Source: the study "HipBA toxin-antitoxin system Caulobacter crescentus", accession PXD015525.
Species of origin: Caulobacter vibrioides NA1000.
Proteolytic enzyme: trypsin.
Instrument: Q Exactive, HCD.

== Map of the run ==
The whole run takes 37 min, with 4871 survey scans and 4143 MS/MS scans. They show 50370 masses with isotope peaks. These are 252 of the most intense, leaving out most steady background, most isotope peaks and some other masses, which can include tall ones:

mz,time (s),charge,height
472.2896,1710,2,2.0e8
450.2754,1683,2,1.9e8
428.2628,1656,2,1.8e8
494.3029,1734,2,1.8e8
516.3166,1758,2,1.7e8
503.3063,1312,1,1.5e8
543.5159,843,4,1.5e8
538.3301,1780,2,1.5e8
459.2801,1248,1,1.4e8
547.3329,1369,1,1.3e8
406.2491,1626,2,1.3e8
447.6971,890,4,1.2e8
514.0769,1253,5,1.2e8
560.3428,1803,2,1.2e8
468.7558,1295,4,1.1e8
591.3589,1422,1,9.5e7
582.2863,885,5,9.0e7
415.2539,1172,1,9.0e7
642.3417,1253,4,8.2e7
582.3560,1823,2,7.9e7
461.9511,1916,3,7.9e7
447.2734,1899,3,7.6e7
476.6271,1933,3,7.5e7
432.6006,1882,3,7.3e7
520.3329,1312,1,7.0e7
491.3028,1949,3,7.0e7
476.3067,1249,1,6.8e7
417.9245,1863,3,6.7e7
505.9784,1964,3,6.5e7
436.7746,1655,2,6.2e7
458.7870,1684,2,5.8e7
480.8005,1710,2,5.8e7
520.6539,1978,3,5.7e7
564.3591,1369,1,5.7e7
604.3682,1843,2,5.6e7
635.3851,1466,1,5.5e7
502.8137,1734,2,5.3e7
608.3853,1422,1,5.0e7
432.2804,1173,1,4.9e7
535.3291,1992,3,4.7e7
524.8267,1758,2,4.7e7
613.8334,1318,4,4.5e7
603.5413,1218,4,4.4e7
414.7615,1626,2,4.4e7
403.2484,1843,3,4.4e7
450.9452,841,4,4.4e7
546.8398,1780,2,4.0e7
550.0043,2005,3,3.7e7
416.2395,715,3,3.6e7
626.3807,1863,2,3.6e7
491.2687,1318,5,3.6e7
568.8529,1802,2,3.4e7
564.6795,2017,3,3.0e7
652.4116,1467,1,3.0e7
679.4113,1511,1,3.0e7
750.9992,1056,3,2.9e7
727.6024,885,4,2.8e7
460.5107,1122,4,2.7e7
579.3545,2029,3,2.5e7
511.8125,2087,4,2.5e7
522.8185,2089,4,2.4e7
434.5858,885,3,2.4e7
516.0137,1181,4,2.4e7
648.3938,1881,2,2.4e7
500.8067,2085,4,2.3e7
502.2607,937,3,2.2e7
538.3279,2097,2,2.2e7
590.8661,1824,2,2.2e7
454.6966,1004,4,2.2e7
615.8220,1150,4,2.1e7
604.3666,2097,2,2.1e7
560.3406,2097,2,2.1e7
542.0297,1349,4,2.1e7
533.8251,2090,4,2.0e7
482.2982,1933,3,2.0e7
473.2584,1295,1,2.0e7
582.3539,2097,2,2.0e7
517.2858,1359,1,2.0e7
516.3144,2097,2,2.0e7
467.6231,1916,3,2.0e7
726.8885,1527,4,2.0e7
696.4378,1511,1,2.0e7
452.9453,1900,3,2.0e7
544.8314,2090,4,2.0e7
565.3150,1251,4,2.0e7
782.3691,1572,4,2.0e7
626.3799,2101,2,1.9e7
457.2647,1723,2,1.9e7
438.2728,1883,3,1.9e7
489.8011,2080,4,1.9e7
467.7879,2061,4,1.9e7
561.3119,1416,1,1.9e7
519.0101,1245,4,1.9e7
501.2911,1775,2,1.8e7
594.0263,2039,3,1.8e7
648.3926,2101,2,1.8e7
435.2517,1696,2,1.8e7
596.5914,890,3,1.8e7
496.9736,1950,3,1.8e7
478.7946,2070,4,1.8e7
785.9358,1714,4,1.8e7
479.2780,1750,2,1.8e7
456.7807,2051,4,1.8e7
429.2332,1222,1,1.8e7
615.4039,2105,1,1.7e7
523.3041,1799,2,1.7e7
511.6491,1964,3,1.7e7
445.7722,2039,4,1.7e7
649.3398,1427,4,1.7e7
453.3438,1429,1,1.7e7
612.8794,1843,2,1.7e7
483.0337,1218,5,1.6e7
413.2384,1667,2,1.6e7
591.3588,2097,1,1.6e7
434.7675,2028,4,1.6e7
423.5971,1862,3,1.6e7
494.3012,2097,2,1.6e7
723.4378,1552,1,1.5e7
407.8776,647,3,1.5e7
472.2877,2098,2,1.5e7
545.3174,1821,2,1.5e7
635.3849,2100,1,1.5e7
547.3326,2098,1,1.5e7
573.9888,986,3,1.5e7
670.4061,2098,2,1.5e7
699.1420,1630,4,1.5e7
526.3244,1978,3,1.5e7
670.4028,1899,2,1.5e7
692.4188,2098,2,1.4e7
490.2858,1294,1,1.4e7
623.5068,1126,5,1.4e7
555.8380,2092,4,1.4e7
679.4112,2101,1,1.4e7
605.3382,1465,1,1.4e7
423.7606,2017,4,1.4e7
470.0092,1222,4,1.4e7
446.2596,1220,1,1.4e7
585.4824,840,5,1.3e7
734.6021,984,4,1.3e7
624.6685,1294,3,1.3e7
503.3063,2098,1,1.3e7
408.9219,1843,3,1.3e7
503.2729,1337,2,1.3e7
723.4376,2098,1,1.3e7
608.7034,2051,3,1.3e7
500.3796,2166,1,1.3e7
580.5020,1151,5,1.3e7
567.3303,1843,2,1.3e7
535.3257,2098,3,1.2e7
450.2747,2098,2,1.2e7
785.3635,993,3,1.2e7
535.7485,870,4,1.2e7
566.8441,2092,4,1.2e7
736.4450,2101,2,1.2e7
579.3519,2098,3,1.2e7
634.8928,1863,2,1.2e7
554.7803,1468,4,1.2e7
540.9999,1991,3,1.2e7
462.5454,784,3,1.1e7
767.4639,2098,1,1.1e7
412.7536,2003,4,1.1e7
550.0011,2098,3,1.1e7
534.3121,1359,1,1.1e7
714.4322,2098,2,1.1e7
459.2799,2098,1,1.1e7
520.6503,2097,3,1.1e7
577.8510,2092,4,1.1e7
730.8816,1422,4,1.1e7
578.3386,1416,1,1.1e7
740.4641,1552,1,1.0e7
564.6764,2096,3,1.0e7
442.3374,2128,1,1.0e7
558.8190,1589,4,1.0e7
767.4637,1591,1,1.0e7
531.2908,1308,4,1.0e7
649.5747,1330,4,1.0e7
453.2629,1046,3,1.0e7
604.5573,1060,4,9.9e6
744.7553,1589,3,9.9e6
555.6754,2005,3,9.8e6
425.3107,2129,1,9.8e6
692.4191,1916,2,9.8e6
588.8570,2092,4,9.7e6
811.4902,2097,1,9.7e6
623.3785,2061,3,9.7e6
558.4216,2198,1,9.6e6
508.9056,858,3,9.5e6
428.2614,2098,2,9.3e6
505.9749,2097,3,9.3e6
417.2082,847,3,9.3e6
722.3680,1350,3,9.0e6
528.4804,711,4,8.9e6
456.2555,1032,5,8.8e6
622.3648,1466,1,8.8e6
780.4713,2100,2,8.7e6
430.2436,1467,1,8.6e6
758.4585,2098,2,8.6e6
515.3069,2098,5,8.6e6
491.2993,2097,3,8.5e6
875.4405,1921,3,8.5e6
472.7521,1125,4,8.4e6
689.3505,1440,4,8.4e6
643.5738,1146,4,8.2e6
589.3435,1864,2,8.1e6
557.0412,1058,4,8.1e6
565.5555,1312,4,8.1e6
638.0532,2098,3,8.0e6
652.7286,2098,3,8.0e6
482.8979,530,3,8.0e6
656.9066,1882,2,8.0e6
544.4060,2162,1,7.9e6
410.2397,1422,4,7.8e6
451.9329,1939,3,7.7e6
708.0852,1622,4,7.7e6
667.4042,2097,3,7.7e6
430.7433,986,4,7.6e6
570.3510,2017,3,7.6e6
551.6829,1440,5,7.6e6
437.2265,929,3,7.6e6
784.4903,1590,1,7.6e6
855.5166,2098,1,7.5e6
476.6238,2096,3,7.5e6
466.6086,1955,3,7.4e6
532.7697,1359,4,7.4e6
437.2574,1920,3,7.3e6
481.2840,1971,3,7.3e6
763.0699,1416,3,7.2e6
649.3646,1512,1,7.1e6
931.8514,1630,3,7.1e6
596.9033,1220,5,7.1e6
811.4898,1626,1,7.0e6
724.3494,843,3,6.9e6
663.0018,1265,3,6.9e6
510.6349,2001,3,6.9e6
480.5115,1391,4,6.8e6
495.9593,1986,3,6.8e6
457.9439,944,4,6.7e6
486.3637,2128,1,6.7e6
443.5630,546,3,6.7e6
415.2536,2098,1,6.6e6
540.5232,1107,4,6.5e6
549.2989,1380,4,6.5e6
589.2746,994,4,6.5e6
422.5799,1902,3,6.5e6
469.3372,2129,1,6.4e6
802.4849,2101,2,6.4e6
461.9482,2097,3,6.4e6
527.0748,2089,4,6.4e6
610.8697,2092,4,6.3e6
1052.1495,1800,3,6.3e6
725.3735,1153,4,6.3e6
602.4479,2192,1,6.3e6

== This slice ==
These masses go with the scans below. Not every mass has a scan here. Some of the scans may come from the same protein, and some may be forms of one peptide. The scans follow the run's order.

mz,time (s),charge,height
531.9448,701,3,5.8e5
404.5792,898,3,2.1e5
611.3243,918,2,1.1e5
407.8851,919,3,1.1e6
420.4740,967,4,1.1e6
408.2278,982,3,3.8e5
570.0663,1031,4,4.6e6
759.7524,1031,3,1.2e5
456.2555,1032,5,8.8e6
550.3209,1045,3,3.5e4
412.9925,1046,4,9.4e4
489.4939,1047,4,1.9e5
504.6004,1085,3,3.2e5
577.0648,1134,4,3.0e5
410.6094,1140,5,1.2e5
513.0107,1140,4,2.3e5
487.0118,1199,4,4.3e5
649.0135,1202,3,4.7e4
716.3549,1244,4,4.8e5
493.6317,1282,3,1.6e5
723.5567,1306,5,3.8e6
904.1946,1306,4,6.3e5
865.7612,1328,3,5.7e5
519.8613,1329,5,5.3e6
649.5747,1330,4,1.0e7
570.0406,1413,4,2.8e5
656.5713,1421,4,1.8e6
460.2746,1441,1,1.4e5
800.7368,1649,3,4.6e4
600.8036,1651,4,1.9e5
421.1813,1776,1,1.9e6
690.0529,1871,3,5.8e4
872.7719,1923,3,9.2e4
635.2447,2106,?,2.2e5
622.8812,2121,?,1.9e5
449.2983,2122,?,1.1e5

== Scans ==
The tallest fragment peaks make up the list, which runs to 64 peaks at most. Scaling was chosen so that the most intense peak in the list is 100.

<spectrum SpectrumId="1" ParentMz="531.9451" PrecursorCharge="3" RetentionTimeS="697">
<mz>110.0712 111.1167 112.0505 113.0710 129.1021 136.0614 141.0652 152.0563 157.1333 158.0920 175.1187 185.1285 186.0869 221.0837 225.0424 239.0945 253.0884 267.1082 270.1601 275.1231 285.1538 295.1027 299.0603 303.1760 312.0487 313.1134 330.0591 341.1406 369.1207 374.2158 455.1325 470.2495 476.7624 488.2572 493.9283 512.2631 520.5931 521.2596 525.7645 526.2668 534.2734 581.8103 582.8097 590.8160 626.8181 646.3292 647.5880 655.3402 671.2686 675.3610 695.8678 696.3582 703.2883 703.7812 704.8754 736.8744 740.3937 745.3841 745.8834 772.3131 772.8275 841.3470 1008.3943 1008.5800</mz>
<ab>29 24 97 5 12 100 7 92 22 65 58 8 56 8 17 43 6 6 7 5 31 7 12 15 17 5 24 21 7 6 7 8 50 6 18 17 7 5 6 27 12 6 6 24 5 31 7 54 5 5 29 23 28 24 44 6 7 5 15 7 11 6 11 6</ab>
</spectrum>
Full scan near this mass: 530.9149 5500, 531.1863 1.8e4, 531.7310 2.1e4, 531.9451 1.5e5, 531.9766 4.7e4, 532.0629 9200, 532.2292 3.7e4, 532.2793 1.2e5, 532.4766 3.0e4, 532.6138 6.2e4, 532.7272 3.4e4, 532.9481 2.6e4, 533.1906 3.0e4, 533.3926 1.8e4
Peak annotations:
- 175.1187: y1+
- 270.1601: y4++
- 476.7624: y8++
- 534.2734: y9++
- 590.8160: y10++
- 655.3402: y11++
- 704.8754: y12++
- 470.2495: y12+++
- 740.3937: y13++
- 493.9283: y13+++
- 186.0869: b2+
- 285.1538: b3+
- 525.7645: y9-NH3++
- 581.8103: y10-H2O++
- 646.3292: y11-H2O++
- 695.8678: y12-H2O++
- 696.3582: y12-NH3++
- 158.0920: a2+
- 526.2668: prec-NH3+++
- 110.0712: immonium H
Assignment: NAVELDGAREAHRR - 0.99

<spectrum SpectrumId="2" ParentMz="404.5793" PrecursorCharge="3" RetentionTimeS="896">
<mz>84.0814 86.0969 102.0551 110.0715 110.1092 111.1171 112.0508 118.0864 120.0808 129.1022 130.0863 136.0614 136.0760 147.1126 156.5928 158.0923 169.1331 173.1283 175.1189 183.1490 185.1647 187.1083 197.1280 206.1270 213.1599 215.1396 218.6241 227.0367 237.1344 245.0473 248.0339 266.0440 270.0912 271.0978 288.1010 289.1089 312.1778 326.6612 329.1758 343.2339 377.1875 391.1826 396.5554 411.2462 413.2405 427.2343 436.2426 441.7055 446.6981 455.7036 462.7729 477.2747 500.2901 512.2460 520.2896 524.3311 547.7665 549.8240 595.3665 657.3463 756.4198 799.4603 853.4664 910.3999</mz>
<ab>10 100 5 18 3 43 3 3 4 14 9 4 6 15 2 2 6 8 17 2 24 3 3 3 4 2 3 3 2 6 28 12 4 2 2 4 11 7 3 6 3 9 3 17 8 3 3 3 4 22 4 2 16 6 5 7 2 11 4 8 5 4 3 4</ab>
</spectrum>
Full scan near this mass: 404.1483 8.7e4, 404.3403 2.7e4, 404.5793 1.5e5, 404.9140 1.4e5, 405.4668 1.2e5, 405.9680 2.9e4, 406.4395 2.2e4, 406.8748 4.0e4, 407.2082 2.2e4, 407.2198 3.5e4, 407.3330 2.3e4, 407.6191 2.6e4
Peak annotations:
- 147.1126: y1+
- 343.2339: y3+
- 799.4603: y6+
- 500.2901: y8++
- 549.8240: y9++
- 213.1599: b2+
- 129.1022: y1-H2O+
- 130.0863: y1-NH3+
- 185.1647: a2+
- 520.2896: internal SLYR
- 84.0814: immonium K-NH3
- 86.0969: immonium L/I
- 110.0715: immonium H
- 136.0760: immonium Y
Assignment: IVSLYRHPVK - 0.70

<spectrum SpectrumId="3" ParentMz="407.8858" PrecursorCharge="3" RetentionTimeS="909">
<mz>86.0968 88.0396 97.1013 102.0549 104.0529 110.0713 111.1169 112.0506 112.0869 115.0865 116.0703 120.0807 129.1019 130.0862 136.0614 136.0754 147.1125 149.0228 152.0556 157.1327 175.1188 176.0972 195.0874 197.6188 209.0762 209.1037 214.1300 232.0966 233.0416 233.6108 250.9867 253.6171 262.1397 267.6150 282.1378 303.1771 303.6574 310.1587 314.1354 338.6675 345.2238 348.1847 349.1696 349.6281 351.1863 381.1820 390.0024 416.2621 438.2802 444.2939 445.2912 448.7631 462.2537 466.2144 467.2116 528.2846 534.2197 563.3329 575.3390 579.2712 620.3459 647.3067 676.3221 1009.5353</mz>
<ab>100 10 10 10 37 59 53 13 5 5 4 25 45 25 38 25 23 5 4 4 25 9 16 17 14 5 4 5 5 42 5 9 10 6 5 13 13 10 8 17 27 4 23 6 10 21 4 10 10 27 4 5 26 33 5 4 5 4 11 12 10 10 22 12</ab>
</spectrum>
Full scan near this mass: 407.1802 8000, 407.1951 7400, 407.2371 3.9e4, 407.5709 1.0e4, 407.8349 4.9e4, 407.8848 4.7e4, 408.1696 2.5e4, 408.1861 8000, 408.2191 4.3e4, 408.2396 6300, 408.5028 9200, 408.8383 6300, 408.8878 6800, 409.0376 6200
Peak annotations:
- 147.1125: y1+
- 262.1397: y2+
- 349.1696: y3+
- 462.2537: y4+
- 575.3390: y5+
- 448.7631: y8++
- 232.0966: b4++
- 534.2197: b5+
- 267.6150: b5++
- 647.3067: b6+
- 129.1019: y1-H2O+
- 130.0862: y1-NH3+
- 86.0968: immonium L/I
- 88.0396: immonium D
- 104.0529: immonium M
- 110.0713: immonium H
Assignment: MGHHALILSDK - 0.99

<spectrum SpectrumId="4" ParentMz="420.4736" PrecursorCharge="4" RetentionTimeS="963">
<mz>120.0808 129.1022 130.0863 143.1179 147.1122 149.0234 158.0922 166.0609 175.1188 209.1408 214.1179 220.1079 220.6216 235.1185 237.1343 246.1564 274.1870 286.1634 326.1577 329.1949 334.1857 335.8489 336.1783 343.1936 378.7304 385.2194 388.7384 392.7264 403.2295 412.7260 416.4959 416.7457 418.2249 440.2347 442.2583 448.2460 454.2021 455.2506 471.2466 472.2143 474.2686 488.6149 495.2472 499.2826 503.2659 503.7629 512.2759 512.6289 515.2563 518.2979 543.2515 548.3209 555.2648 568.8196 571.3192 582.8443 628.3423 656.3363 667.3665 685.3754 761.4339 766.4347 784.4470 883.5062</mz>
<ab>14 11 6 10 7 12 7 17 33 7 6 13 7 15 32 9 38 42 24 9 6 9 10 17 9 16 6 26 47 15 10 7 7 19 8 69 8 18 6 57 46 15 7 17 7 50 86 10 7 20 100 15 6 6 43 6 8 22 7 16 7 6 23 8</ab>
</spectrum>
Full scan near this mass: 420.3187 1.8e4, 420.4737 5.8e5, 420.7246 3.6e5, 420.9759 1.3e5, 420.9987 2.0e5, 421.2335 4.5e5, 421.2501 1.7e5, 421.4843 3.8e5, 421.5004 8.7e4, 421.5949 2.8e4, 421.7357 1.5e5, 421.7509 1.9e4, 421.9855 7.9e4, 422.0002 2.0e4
Peak annotations:
- 175.1188: y1+
- 246.1564: y2+
- 440.2347: y4+
- 220.6216: y4++
- 555.2648: y5+
- 412.7260: y7++
- 448.2460: y8++
- 512.2759: y9++
- 568.8196: y10++
- 403.2295: y11+++
- 472.2143: b4+
- 543.2515: b5+
- 656.3363: b6+
- 158.0922: y1-NH3+
- 503.2659: y9-H2O++
- 503.7629: y9-NH3++
- 454.2021: b4-H2O+
- 329.1949: a3+
- 515.2563: a5+
- 628.3423: a6+
- 385.2194: internal LRD
Assignment: ERADALQALRDGHAR - 0.99

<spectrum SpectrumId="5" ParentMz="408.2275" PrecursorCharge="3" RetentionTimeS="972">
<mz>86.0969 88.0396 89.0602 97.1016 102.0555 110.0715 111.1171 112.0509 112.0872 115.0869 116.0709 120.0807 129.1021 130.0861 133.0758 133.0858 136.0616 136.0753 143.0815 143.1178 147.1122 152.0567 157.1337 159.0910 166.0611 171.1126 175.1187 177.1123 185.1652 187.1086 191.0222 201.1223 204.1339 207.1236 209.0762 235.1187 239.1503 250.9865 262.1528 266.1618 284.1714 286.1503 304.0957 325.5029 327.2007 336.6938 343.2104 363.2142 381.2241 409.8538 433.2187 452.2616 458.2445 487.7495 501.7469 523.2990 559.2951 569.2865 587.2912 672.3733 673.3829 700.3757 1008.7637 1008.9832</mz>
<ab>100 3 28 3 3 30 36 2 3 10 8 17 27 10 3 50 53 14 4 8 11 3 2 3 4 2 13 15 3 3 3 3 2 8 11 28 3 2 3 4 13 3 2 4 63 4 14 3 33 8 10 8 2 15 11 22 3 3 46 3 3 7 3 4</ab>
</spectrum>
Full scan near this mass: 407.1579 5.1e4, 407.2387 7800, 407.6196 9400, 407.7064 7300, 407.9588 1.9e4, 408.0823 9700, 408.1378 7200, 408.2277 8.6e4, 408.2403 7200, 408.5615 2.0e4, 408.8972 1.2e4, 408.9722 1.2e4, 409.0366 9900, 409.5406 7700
Peak annotations:
- 147.1122: y1+
- 284.1714: y2+
- 381.2241: y3+
- 452.2616: y4+
- 523.2990: y5+
- 262.1528: y5++
- 286.1503: b2+
- 433.2187: b3+
- 587.2912: b5+
- 700.3757: b6+
- 129.1021: y1-H2O+
- 130.0861: y1-NH3+
- 266.1618: y2-H2O+
- 363.2142: y3-H2O+
- 569.2865: b5-H2O+
- 102.0555: a1+
- 559.2951: a5+
- 86.0969: immonium L/I
- 110.0715: immonium H
- 112.0872: immonium R-NH3
- 120.0807: immonium F
Assignment: ERFPGIAAPHK - 0.99

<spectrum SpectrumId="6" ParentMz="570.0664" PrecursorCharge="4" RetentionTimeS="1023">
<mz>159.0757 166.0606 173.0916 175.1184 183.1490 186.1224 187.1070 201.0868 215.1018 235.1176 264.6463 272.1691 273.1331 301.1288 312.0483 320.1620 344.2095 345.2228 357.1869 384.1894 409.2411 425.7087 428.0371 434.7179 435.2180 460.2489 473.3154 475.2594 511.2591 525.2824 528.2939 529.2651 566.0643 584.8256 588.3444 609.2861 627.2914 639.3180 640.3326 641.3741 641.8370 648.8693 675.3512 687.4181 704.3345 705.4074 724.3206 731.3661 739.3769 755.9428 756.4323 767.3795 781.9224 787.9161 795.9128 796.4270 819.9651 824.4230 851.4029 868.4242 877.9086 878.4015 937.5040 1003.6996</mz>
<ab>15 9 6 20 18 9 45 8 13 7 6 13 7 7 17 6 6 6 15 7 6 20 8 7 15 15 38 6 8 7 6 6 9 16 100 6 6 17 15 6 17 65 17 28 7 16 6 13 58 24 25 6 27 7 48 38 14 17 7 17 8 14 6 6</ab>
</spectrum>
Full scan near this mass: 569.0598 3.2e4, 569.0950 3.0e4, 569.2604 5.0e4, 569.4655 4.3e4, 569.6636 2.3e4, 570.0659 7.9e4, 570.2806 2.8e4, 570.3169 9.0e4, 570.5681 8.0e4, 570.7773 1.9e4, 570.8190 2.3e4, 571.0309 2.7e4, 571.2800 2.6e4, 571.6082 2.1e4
Peak annotations:
- 473.3154: y4+
- 588.3444: y5+
- 687.4181: y6+
- 344.2095: y6++
- 648.8693: y11++
- 705.4074: y12++
- 755.9428: y13++
- 819.9651: y14++
- 201.0868: b2+
- 357.1869: b3+
- 511.2591: b5+
- 639.3180: b6+
- 320.1620: b6++
- 767.3795: b7+
- 384.1894: b7++
- 868.4242: b8+
- 434.7179: b8++
- 675.3512: b12++
- 739.3769: b13++
- 795.9128: b14++
- 851.4029: b8-NH3+
- 425.7087: b8-H2O++
- 173.0916: a2+
- 187.1070: internal VD-CO
- 215.1018: internal VD
Assignment: AERPGQQTIPRDQLVDAVRK - 0.99

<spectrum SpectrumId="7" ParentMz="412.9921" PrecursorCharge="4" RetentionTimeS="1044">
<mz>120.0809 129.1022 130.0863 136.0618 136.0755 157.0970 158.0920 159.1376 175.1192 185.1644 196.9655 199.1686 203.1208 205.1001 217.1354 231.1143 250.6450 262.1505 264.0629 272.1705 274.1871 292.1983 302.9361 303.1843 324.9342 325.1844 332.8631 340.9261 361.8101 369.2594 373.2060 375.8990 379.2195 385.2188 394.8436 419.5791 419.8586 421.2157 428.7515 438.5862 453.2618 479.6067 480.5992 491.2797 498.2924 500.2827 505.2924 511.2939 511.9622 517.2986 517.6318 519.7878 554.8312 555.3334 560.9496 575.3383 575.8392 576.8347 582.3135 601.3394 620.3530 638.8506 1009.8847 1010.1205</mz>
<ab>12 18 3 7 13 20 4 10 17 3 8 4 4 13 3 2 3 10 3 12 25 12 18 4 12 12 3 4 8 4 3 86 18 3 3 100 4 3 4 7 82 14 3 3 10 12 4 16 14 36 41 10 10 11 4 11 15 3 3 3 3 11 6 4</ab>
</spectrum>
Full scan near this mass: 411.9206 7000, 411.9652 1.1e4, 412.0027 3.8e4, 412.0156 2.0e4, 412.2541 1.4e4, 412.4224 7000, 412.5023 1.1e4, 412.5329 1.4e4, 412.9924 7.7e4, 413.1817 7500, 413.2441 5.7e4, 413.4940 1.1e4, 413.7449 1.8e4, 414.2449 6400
Peak annotations:
- 175.1192: y1+
- 274.1871: y2+
- 500.2827: y4+
- 250.6450: y4++
- 491.2797: y8++
- 519.7878: y9++
- 479.6067: y12+++
- 517.2986: y13+++
- 369.2594: b3+
- 575.3383: b10++
- 158.0920: y1-NH3+
- 385.2188: y3-H2O+
- 185.1644: a2+
- 517.6318: y13+++ isotope
- 575.8392: b10++ isotope
Assignment: VLREIGPRVEPEVR - 0.99

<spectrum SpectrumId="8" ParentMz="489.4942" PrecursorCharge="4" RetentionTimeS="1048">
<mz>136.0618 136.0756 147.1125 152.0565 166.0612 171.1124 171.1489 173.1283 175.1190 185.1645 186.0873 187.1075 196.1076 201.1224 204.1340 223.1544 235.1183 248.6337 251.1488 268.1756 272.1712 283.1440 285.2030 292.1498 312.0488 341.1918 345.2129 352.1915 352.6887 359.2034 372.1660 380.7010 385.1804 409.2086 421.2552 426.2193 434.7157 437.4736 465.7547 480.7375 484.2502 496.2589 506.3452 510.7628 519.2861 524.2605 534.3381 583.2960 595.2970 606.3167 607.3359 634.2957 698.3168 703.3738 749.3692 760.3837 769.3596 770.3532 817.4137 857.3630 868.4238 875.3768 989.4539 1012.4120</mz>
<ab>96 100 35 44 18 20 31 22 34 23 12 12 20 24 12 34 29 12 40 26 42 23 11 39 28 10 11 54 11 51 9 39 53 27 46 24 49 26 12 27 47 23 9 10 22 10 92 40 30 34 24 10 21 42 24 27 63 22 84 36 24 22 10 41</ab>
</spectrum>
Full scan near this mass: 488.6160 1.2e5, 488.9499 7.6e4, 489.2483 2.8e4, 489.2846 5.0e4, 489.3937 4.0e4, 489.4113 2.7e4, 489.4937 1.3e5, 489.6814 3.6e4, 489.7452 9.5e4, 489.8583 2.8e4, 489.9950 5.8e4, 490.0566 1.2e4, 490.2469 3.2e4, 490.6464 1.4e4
Peak annotations:
- 175.1190: y1+
- 272.1712: y2+
- 359.2034: y3+
- 496.2589: y4+
- 248.6337: y4++
- 583.2960: y5+
- 292.1498: y5++
- 698.3168: y6+
- 769.3596: y7+
- 385.1804: y7++
- 868.4238: y8+
- 434.7157: y8++
- 484.2502: y9++
- 285.2030: b2+
- 875.3768: b6+
- 341.1918: y3-H2O+
- 283.1440: y5-H2O++
- 268.1756: b2-NH3+
- 857.3630: b6-H2O+
- 136.0756: immonium Y
Assignment: KRPY[+79.9663]YSIVVADSHSPR - 0.65; KRPYY[+79.9663]SIVVADSHSPR - 0.30

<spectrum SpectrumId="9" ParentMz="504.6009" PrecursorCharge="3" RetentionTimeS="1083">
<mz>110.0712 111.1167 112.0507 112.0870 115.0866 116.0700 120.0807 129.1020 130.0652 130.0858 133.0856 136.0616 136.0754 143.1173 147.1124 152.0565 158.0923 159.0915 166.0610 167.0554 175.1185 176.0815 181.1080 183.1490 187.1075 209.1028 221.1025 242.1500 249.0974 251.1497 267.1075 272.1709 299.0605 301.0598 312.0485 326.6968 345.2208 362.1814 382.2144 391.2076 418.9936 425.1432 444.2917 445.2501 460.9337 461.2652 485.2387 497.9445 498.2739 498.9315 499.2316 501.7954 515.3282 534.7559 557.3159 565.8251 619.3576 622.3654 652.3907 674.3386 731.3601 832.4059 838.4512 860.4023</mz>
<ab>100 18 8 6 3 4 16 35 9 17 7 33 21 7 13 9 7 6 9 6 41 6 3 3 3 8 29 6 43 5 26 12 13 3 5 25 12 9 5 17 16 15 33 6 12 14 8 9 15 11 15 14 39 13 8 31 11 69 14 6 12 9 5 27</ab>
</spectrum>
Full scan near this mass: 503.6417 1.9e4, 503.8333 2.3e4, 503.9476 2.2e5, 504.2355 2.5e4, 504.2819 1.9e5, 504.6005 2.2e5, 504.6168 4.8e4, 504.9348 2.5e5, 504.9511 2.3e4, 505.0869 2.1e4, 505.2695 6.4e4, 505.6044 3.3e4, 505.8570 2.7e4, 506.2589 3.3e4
Peak annotations:
- 175.1185: y1+
- 345.2208: y3+
- 444.2917: y4+
- 515.3282: y5+
- 652.3907: y6+
- 326.6968: y6++
- 838.4512: y8+
- 391.2076: b3+
- 674.3386: b5+
- 731.3601: b6+
- 860.4023: b7+
- 499.2316: b8++
- 534.7559: b9++
- 158.0923: y1-NH3+
- 382.2144: y7-H2O++
- 832.4059: a7+
- 181.1080: internal HA-CO
- 209.1028: internal HA
- 242.1500: internal AVA
- 249.0974: internal EH-H2O
- 267.1075: internal EH
- 110.0712: immonium H
- 112.0870: immonium R-NH3
- 136.0754: immonium Y
- 159.0915: immonium W
Assignment: RYAPWGEHAVAVR - 0.99

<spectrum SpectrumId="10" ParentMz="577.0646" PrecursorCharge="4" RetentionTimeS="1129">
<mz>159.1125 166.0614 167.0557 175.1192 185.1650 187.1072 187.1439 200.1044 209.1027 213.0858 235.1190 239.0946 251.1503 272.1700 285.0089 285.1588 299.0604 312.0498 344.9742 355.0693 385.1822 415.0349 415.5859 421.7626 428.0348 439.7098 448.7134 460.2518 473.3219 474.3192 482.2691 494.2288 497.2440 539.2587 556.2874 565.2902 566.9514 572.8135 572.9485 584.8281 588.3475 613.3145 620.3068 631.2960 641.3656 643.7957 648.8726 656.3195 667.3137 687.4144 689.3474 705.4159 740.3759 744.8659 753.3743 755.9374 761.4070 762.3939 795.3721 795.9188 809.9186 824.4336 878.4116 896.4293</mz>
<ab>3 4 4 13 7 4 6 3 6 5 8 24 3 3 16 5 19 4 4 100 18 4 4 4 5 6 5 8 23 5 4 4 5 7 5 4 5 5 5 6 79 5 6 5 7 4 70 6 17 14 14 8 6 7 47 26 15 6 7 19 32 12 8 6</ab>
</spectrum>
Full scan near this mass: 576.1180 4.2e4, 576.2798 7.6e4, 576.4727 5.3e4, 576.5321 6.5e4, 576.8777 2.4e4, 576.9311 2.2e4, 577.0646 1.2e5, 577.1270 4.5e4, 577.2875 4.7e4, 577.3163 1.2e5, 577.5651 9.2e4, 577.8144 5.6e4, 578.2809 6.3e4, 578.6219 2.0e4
Relative to scan 6, the neutral mass is about 27.99 Da heavier. The peaks in common include scan 6's y4+, y5+, y6+, y11++, y12++ and y13++. Moved by the same mass: scan 6's b3+ to 385.1822, b5+ to 539.2587, b6+ to 667.3137, b7+ to 795.3721, b8+ to 896.4293.
Peak annotations:
- 473.3219: y4+
- 588.3475: y5+
- 687.4144: y6+
- 648.8726: y11++
- 705.4159: y12++
- 755.9374: y13++
- 385.1822: b3+
- 539.2587: b5+
- 667.3137: b6+
- 795.3721: b7+
- 896.4293: b8+
- 448.7134: b8++
- 689.3474: b12++
- 753.3743: b13++
- 809.9186: b14++
- 878.4116: b8-H2O+
- 439.7098: b8-H2O++
- 744.8659: b13-NH3++
- 572.8135: prec-NH3++++
- 482.2691: internal IPRD
- 497.2440: internal PRDQ
Assignment: [+27.9949]-AERPGQQTIPRDQLVDAVRK - 0.75

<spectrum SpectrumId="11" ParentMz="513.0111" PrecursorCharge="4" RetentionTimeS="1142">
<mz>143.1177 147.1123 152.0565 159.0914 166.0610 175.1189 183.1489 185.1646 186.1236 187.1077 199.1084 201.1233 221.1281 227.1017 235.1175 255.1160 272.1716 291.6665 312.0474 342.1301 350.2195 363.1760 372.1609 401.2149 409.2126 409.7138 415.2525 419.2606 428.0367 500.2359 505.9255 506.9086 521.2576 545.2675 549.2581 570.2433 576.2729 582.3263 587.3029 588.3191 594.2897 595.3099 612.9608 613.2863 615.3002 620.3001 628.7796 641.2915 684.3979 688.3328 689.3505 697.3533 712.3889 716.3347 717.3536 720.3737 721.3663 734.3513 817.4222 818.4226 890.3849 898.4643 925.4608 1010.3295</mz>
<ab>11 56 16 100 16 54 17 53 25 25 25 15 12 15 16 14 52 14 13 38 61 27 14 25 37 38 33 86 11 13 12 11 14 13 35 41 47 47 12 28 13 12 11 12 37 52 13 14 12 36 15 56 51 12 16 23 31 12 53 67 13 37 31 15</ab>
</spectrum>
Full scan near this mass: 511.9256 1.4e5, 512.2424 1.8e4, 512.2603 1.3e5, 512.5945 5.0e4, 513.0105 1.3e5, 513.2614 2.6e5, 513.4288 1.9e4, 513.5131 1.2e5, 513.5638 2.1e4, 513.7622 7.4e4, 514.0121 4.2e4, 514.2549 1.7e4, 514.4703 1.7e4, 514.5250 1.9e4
Peak annotations:
- 147.1123: y1+
- 419.2606: y4+
- 582.3263: y5+
- 291.6665: y5++
- 697.3533: y6+
- 925.4608: y8+
- 576.2729: y10++
- 612.9608: y15+++
- 350.2195: b3+
- 712.3889: b6+
- 898.4643: b7+
- 620.3001: b10++
- 734.3513: b12++
- 185.1646: a2+
- 684.3979: a6+
- 342.1301: internal PED
- 363.1760: internal HPQ
- 500.2359: internal HPQH
- 549.2581: internal PQHW
- 570.2433: internal PEDLD
- 159.0914: immonium W
Assignment: IVHPQHWPEDLDYSGKK - 0.99

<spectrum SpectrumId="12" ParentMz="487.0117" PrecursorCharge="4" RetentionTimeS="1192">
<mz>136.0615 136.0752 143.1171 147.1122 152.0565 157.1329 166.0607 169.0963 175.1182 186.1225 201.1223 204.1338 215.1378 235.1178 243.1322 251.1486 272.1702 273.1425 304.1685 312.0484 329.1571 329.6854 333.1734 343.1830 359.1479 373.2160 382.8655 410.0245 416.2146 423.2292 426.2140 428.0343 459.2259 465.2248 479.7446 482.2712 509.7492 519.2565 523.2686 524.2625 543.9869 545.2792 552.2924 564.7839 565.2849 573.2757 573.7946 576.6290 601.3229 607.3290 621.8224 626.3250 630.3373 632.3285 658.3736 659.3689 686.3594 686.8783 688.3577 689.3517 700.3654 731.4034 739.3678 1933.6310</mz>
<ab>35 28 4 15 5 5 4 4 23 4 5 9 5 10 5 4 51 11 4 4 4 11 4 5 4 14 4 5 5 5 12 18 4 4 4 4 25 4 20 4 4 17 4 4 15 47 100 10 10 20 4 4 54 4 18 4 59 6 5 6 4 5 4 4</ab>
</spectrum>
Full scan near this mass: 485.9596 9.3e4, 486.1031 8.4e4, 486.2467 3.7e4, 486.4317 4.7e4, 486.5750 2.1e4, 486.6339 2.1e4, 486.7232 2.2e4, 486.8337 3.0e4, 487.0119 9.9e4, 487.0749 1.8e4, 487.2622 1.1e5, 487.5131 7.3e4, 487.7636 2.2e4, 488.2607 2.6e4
Peak annotations:
- 147.1122: y1+
- 333.1734: y3+
- 689.3517: y6+
- 423.2292: y7++
- 523.2686: y9++
- 573.7946: y10++
- 382.8655: y10+++
- 630.3373: y11++
- 686.8783: y12++
- 329.1571: b3+
- 573.2757: b5+
- 686.3594: b6+
- 576.6290: b15+++
- 201.1223: y2-NH3+
- 564.7839: y10-H2O++
- 565.2849: y10-NH3++
- 621.8224: y11-NH3++
- 545.2792: a5+
- 215.1378: internal IT
Assignment: DGRPFLITAERAERDAK - 0.99

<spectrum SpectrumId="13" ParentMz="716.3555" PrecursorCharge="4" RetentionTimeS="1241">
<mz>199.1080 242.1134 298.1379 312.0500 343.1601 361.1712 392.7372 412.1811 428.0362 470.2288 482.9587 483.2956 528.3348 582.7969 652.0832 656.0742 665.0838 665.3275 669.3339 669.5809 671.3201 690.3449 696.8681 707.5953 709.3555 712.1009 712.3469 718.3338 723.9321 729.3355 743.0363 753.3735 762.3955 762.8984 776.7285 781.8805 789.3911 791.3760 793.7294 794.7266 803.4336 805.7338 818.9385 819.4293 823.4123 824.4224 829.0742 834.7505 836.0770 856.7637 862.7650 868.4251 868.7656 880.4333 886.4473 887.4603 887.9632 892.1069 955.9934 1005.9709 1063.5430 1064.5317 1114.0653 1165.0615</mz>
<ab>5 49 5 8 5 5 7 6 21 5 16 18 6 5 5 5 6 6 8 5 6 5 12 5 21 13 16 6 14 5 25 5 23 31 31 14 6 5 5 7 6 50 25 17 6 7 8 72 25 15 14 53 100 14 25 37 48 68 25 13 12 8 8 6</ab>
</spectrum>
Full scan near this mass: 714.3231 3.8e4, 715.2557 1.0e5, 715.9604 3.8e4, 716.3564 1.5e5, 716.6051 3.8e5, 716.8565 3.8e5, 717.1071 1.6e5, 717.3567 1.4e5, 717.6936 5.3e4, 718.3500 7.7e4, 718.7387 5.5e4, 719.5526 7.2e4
Peak annotations:
- 803.4336: y7+
- 696.8681: y12++
- 762.3955: y13++
- 818.9385: y14++
- 887.4603: y15++
- 955.9934: y16++
- 1063.5430: y18++
- 709.3555: y18+++
- 1114.0653: y19++
- 743.0363: y19+++
- 776.7285: y20+++
- 805.7338: y21+++
- 834.7505: y22+++
- 868.4251: y23+++
- 892.1069: y24+++
- 669.3339: y24++++
- 361.1712: b4+
- 753.3735: y13-H2O++
- 242.1134: b3-H2O+
- 343.1601: b4-H2O+
- 712.1009: prec-NH3++++
- 669.5809: y24++++ isotope
- 712.3469: prec-NH3++++ isotope
- 762.8984: y13++ isotope
- 868.7656: y23+++ isotope
- 887.9632: y15++ isotope
Assignment: STATSSTTSQHHIMGVYNRAPLAFER - 0.99

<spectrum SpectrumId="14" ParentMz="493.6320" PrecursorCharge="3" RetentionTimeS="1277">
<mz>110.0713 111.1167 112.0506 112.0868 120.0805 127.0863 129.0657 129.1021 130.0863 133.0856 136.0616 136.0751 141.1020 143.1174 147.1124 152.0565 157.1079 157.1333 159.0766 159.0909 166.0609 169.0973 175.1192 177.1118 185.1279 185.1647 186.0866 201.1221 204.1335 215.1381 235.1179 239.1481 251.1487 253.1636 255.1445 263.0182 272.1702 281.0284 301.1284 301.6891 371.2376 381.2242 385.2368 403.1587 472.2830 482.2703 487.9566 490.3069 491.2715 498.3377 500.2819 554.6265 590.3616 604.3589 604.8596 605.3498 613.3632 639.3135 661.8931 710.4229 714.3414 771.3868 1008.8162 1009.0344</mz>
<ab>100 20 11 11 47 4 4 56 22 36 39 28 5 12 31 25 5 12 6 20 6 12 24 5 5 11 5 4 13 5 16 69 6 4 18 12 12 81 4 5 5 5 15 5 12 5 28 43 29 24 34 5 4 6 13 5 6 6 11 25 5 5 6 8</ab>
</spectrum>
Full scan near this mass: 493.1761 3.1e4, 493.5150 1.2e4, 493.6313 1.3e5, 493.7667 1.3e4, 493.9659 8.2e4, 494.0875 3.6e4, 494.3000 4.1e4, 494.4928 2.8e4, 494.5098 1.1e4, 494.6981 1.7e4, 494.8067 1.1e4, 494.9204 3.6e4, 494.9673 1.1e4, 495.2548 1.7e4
Peak annotations:
- 175.1192: y1+
- 272.1702: y2+
- 498.3377: y4+
- 710.4229: y6+
- 490.3069: y8++
- 605.3498: y10++
- 661.8931: y11++
- 371.2376: b3+
- 500.2819: b4+
- 613.3632: b5+
- 385.2368: b6++
- 491.2715: b8++
- 604.3589: b10++
- 157.1079: y1-H2O+
- 255.1445: y2-NH3+
- 253.1636: b2-NH3+
- 127.0863: b2-NH3++
- 482.2703: b4-H2O+
- 472.2830: a4+
- 487.9566: prec-NH3+++
- 112.0868: immonium R-NH3
Assignment: RLTEIRPDLLPR - 0.99

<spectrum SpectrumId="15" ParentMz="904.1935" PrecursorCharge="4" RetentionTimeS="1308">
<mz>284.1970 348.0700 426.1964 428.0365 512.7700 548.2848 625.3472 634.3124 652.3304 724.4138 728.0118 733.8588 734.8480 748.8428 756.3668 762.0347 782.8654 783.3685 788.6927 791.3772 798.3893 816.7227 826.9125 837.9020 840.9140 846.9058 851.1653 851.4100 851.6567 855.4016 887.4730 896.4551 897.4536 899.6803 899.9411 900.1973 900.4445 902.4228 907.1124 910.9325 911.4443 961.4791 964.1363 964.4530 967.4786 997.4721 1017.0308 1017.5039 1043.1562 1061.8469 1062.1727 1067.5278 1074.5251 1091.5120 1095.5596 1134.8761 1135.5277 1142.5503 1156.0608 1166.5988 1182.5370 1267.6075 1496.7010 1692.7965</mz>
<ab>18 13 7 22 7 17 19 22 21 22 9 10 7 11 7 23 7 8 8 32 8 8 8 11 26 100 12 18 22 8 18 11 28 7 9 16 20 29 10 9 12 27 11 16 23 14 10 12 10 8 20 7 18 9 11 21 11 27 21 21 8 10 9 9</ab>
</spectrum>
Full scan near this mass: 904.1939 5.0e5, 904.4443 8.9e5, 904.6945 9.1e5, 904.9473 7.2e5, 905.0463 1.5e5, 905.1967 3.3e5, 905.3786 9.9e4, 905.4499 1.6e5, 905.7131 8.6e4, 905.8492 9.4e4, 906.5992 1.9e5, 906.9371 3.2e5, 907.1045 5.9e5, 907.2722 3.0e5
Peak annotations:
- 887.4730: y9+
- 512.7700: y10++
- 1095.5596: y11+
- 548.2848: y11++
- 1267.6075: y13+
- 634.3124: y13++
- 1496.7010: y16+
- 748.8428: y16++
- 798.3893: y17++
- 1692.7965: y18+
- 846.9058: y18++
- 910.9325: y19++
- 967.4786: y20++
- 1017.0308: y21++
- 1074.5251: y22++
- 1156.0608: y23++
- 816.7227: y24+++
- 964.1363: y29+++
- 1061.8469: y32+++
- 284.1970: b3+
- 625.3472: b6+
- 724.4138: b7+
- 896.4551: b9+
- 1067.5278: b11+
- 1166.5988: b12+
- 652.3304: b13++
- 733.8588: b14++
- 791.3772: b15++
- 840.9140: b16++
- 897.4536: b17++
- 961.4791: b18++
- 837.9020: y18-H2O++
- 902.4228: y19-NH3++
- 782.8654: b15-NH3++
- 899.6803: prec-H2O++++
- 899.9411: prec-NH3++++
- 426.1964: internal PVGGD
- 783.3685: b15-NH3++ isotope
- 900.1973: prec-NH3++++ isotope
- 900.4445: prec-NH3++++ 2nd isotope
- 1062.1727: y32+++ isotope
Assignment: IVAFGHVGDGNVHYDVLQPVGGDGDAHGAQREAGAK - 0.99

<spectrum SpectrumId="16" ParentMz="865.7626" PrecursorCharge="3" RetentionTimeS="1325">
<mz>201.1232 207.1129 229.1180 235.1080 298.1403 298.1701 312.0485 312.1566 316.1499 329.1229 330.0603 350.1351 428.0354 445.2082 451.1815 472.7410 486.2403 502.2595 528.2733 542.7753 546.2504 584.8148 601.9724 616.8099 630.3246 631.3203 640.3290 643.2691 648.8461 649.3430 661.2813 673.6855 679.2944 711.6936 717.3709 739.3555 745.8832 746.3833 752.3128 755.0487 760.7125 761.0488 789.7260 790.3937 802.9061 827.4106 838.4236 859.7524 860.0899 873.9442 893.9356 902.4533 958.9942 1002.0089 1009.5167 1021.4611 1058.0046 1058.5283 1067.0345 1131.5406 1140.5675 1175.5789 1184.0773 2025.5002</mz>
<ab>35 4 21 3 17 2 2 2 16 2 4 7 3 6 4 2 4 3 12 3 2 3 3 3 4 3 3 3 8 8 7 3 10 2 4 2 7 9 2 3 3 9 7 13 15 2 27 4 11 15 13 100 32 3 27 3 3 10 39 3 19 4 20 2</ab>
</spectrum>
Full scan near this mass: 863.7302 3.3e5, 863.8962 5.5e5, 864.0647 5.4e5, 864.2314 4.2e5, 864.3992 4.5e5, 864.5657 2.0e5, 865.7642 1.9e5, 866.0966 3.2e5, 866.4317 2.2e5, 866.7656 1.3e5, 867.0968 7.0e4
Peak annotations:
- 502.2595: y4+
- 528.2733: y8++
- 584.8148: y9++
- 648.8461: y11++
- 717.3709: y12++
- 745.8832: y13++
- 802.9061: y14++
- 838.4236: y15++
- 873.9442: y16++
- 902.4533: y17++
- 958.9942: y18++
- 1009.5167: y19++
- 1067.0345: y20++
- 1140.5675: y21++
- 760.7125: y21+++
- 1184.0773: y22++
- 789.7260: y22+++
- 229.1180: b2+
- 316.1499: b3+
- 679.2944: b6+
- 640.3290: y11-NH3++
- 893.9356: y17-NH3++
- 1058.5283: y20-NH3++
- 1175.5789: y22-NH3++
- 298.1403: b3-H2O+
- 445.2082: b4-H2O+
- 661.2813: b6-H2O+
- 201.1232: a2+
- 859.7524: prec-H2O+++
- 860.0899: prec-NH3+++
- 207.1129: internal SF-CO
- 235.1080: internal SF
- 350.1351: internal SFD
- 451.1815: internal SFDT
- 649.3430: y11++ isotope
- 746.3833: y13++ isotope
Assignment: DLSFDTIGAANGHGALPHYRPTER - 0.99

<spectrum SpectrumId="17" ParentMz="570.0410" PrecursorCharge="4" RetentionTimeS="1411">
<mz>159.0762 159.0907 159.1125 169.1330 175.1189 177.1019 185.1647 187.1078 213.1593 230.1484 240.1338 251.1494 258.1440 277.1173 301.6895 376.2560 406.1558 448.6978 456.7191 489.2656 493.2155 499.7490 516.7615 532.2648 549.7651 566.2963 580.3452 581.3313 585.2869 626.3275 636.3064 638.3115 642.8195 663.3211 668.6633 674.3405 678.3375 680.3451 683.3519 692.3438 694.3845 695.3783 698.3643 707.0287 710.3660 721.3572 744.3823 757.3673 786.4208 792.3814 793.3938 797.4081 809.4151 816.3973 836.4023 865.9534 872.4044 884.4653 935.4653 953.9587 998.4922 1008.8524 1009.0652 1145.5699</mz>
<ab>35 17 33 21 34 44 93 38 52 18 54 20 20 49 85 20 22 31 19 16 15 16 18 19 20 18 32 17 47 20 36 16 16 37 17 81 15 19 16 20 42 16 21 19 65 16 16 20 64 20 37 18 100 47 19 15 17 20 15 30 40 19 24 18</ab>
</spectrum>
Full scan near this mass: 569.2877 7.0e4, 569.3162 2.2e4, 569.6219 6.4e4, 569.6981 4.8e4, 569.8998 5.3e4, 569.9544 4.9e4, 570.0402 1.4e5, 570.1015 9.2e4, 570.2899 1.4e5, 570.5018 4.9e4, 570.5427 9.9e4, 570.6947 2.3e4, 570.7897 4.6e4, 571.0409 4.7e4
Peak annotations:
- 376.2560: y3+
- 580.3452: y5+
- 694.3845: y6+
- 809.4151: y7+
- 816.3973: y13++
- 953.9587: y15++
- 636.3064: y15+++
- 707.0287: y17+++
- 159.0762: b2+
- 258.1440: b3+
- 585.2869: b10++
- 678.3375: b11++
- 792.3814: b13++
- 240.1338: b3-H2O+
- 230.1484: a3+
- 159.0907: immonium W
Assignment: ASVLFQHRDDWIDNGFTKK - 0.99

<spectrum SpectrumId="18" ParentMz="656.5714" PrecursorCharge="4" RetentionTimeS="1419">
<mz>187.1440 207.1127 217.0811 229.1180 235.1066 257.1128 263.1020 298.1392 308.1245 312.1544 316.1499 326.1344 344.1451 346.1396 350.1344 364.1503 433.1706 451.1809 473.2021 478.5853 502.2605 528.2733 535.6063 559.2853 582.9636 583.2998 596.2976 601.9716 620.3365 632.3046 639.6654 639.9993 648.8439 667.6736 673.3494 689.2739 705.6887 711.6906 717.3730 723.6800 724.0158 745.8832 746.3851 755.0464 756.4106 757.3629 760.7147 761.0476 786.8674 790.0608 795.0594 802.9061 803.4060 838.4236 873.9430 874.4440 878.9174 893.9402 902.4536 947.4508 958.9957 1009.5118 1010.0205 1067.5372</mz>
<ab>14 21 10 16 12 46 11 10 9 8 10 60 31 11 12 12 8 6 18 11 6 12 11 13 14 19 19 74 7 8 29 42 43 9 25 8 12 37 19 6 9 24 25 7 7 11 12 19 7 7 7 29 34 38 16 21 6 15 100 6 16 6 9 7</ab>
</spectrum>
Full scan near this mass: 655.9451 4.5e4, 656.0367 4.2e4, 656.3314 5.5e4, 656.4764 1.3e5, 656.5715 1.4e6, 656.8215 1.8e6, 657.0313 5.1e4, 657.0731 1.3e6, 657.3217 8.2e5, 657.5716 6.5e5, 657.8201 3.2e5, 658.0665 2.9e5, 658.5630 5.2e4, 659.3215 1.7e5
Against scan 16, this peptide measures about 27.99 Da heavier. Shared peaks include scan 16's y13++, y14++, y15++, y16++, y17++, y18++, y19++ and y21+++. Moved by the same mass: that scan's b2+ to 257.1128, b3+ to 344.1451.
Peak annotations:
- 502.2605: y4+
- 528.2733: y8++
- 620.3365: y10++
- 648.8439: y11++
- 717.3730: y12++
- 478.5853: y12+++
- 745.8832: y13++
- 802.9061: y14++
- 535.6063: y14+++
- 838.4236: y15++
- 559.2853: y15+++
- 873.9430: y16++
- 582.9636: y16+++
- 902.4536: y17++
- 601.9716: y17+++
- 958.9957: y18++
- 639.6654: y18+++
- 1009.5118: y19++
- 673.3494: y19+++
- 711.6906: y20+++
- 760.7147: y21+++
- 257.1128: b2+
- 344.1451: b3+
- 893.9402: y17-NH3++
- 326.1344: b3-H2O+
- 473.2021: b4-H2O+
- 689.2739: b6-H2O+
- 229.1180: a2+
- 316.1499: a3+
- 207.1127: internal SF-CO
- 217.0811: internal DT
- 235.1066: internal SF
- 263.1020: internal FD
- 346.1396: internal FDT-H2O
- 350.1344: internal SFD
- 364.1503: internal FDT
- 451.1809: internal SFDT
- 583.2998: y16+++ isotope
- 639.9993: y18+++ isotope
- 746.3851: y13++ isotope
- 761.0476: y21+++ isotope
- 803.4060: y14++ isotope
- 874.4440: y16++ isotope
- 1010.0205: y19++ isotope
Assignment: [+27.9949]-DLSFDTIGAANGHGALPHYRPTER - 0.80

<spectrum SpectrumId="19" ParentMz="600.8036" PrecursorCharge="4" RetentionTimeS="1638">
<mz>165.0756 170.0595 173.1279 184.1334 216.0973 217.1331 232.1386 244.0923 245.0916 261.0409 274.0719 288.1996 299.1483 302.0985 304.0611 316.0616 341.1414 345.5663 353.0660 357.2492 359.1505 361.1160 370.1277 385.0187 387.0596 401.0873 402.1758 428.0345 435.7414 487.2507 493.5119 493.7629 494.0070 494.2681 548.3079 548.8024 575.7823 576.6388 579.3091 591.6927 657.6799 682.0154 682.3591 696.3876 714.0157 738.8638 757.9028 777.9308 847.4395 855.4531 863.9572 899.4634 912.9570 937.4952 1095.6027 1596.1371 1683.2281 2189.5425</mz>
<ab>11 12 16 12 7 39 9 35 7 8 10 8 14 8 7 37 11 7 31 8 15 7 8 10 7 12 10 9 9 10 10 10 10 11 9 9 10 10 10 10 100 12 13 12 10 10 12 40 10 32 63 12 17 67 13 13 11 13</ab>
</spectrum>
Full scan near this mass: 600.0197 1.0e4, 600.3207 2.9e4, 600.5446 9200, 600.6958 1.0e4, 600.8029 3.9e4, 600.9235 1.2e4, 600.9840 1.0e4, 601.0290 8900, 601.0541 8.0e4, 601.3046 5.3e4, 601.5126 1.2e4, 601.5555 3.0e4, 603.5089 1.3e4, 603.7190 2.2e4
Peak annotations:
- 357.2492: y3+
- 435.7414: y7++
- 1095.6027: y10+
- 548.3079: y10++
- 777.9308: y14++
- 863.9572: y16++
- 937.4952: y17++
- 657.6799: y18+++
- 244.0923: b3+
- 216.0973: a3+
Assignment: GGEWPFGDGRVFPAGPMREPLK - 0.90

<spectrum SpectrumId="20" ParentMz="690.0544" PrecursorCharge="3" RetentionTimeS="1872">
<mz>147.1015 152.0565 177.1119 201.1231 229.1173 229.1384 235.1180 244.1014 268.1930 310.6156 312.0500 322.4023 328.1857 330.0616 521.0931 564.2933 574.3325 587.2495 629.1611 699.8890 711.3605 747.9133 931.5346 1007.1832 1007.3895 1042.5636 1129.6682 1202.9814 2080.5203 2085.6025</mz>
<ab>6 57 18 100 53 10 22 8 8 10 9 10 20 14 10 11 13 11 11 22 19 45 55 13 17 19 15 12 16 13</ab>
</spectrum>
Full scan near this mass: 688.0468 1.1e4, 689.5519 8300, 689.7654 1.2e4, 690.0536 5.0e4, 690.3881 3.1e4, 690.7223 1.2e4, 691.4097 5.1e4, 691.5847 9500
Peak annotations:
- 931.5346: y8+
- 1129.6682: y10+
- 229.1173: b2+
- 328.1857: b3+
- 747.9133: b13++
- 201.1231: a2+
- 235.1180: internal PH
- 564.2933: internal PHMVV
Assignment: DIVVFPHMVVPLFVGRDK - 0.90

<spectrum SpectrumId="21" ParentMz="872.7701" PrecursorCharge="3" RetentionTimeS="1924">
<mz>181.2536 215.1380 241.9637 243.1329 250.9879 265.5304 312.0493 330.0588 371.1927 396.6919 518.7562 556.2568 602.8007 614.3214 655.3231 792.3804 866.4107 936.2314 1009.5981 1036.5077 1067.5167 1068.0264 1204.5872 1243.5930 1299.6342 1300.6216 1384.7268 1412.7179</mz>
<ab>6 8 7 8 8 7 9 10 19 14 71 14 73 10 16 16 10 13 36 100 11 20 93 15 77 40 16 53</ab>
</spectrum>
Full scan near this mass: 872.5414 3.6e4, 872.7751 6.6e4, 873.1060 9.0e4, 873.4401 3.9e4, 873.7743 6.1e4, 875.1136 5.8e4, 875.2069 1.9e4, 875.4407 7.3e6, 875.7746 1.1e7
Peak annotations:
- 556.2568: y4+
- 655.3231: y5+
- 792.3804: y6+
- 396.6919: y6++
- 1036.5077: y8+
- 518.7562: y8++
- 1204.5872: y10+
- 602.8007: y10++
- 243.1329: b2+
- 371.1927: b3+
- 1299.6342: b12+
- 1412.7179: b13+
- 614.3214: b5-NH3+
- 215.1380: a2+
- 1384.7268: a13+
Assignment: [+27.9949]-TLQLFGRPDADGLPAPFHVYSMR - 0.30

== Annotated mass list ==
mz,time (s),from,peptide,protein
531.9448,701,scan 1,NAVELDGAREAHRR,Xaa-pro aminopeptidase (A0A0H3C8H0)
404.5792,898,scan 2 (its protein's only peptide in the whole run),IVSLYRHPVK (uncertain),"Molybdenum cofactor sulfurase related protein (A0A0H3C6N0), if the peptide is right (rests on one peptide)"
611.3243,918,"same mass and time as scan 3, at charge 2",MGHHALILSDK,sufD
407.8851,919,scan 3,MGHHALILSDK,sufD
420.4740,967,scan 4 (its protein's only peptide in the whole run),ERADALQALRDGHAR,DEAD-box RNA helicase-like protein (A0A0H3C896) (rests on one peptide)
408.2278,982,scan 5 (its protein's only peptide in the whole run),ERFPGIAAPHK,ispH (rests on one peptide)
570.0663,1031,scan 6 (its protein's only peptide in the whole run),AERPGQQTIPRDQLVDAVRK,hisS (rests on one peptide)
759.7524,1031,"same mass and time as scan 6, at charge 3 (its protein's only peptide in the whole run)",AERPGQQTIPRDQLVDAVRK,hisS (rests on one peptide)
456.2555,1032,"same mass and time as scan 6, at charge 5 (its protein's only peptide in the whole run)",AERPGQQTIPRDQLVDAVRK,hisS (rests on one peptide)
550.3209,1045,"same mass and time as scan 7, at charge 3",VLREIGPRVEPEVR,Xaa-pro aminopeptidase (A0A0H3C8H0)
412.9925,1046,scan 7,VLREIGPRVEPEVR,Xaa-pro aminopeptidase (A0A0H3C8H0)
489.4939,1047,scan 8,KRPY[+79.9663]YSIVVADSHSPR (site uncertain),rpsP
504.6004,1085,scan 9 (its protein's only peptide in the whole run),RYAPWGEHAVAVR,ADP-heptose--LPS heptosyltransferase (A0A0H3C4G4) (rests on one peptide)
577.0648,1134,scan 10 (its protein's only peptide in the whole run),[+27.9949]-AERPGQQTIPRDQLVDAVRK (uncertain),"hisS, if the peptide is right (rests on one peptide)"
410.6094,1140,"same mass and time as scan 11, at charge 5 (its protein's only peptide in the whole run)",IVHPQHWPEDLDYSGKK,Cyclohexanone monooxygenase (A0A0H3CB53) (rests on one peptide)
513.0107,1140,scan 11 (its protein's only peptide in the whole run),IVHPQHWPEDLDYSGKK,Cyclohexanone monooxygenase (A0A0H3CB53) (rests on one peptide)
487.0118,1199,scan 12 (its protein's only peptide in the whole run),DGRPFLITAERAERDAK,LPS export ABC transporter periplasmic protein LptC (A0A0H3C7M2) (rests on one peptide)
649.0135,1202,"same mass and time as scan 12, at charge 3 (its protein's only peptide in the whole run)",DGRPFLITAERAERDAK,LPS export ABC transporter periplasmic protein LptC (A0A0H3C7M2) (rests on one peptide)
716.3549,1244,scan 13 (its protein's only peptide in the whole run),STATSSTTSQHHIMGVYNRAPLAFER,argD2 (rests on one peptide)
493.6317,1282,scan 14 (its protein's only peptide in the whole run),RLTEIRPDLLPR,MerR-family transcriptional regulator (A0A0H3C4F7) (rests on one peptide)
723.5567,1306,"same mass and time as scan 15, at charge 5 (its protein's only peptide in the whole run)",IVAFGHVGDGNVHYDVLQPVGGDGDAHGAQREAGAK,FAD/FMN-containing dehydrogenase (A0A0H3CD86) (rests on one peptide)
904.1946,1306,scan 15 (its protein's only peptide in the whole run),IVAFGHVGDGNVHYDVLQPVGGDGDAHGAQREAGAK,FAD/FMN-containing dehydrogenase (A0A0H3CD86) (rests on one peptide)
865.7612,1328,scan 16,DLSFDTIGAANGHGALPHYRPTER,Xaa-pro aminopeptidase (A0A0H3C8H0)
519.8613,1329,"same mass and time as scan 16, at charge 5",DLSFDTIGAANGHGALPHYRPTER,Xaa-pro aminopeptidase (A0A0H3C8H0)
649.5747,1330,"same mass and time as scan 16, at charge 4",DLSFDTIGAANGHGALPHYRPTER,Xaa-pro aminopeptidase (A0A0H3C8H0)
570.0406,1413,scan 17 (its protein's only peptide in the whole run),ASVLFQHRDDWIDNGFTKK,TonB-dependent receptor (A0A0H3C9P0) (rests on one peptide)
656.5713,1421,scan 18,[+27.9949]-DLSFDTIGAANGHGALPHYRPTER (uncertain),"Xaa-pro aminopeptidase (A0A0H3C8H0), if the peptide is right"
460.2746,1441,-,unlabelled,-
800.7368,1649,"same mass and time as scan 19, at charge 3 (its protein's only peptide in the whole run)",GGEWPFGDGRVFPAGPMREPLK,lpxK (rests on one peptide)
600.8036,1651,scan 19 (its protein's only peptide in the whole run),GGEWPFGDGRVFPAGPMREPLK,lpxK (rests on one peptide)
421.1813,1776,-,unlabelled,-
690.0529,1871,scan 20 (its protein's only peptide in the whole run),DIVVFPHMVVPLFVGRDK,lon (rests on one peptide)
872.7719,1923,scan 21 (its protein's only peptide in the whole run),[+27.9949]-TLQLFGRPDADGLPAPFHVYSMR (only a guess),"Type I restriction-modification system restriction subunit (A0A0H3C5A5), if the peptide is right (rests on one peptide)"
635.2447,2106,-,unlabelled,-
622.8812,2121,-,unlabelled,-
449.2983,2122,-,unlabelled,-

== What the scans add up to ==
- Scans 1, 7 and 16: 3 peptides of Xaa-pro aminopeptidase (CCNA_01593, A0A0H3C8H0). These scans cover residues 313-326, 368-391 and 580-593 of its 603 residues. Scan 18 may belong here too.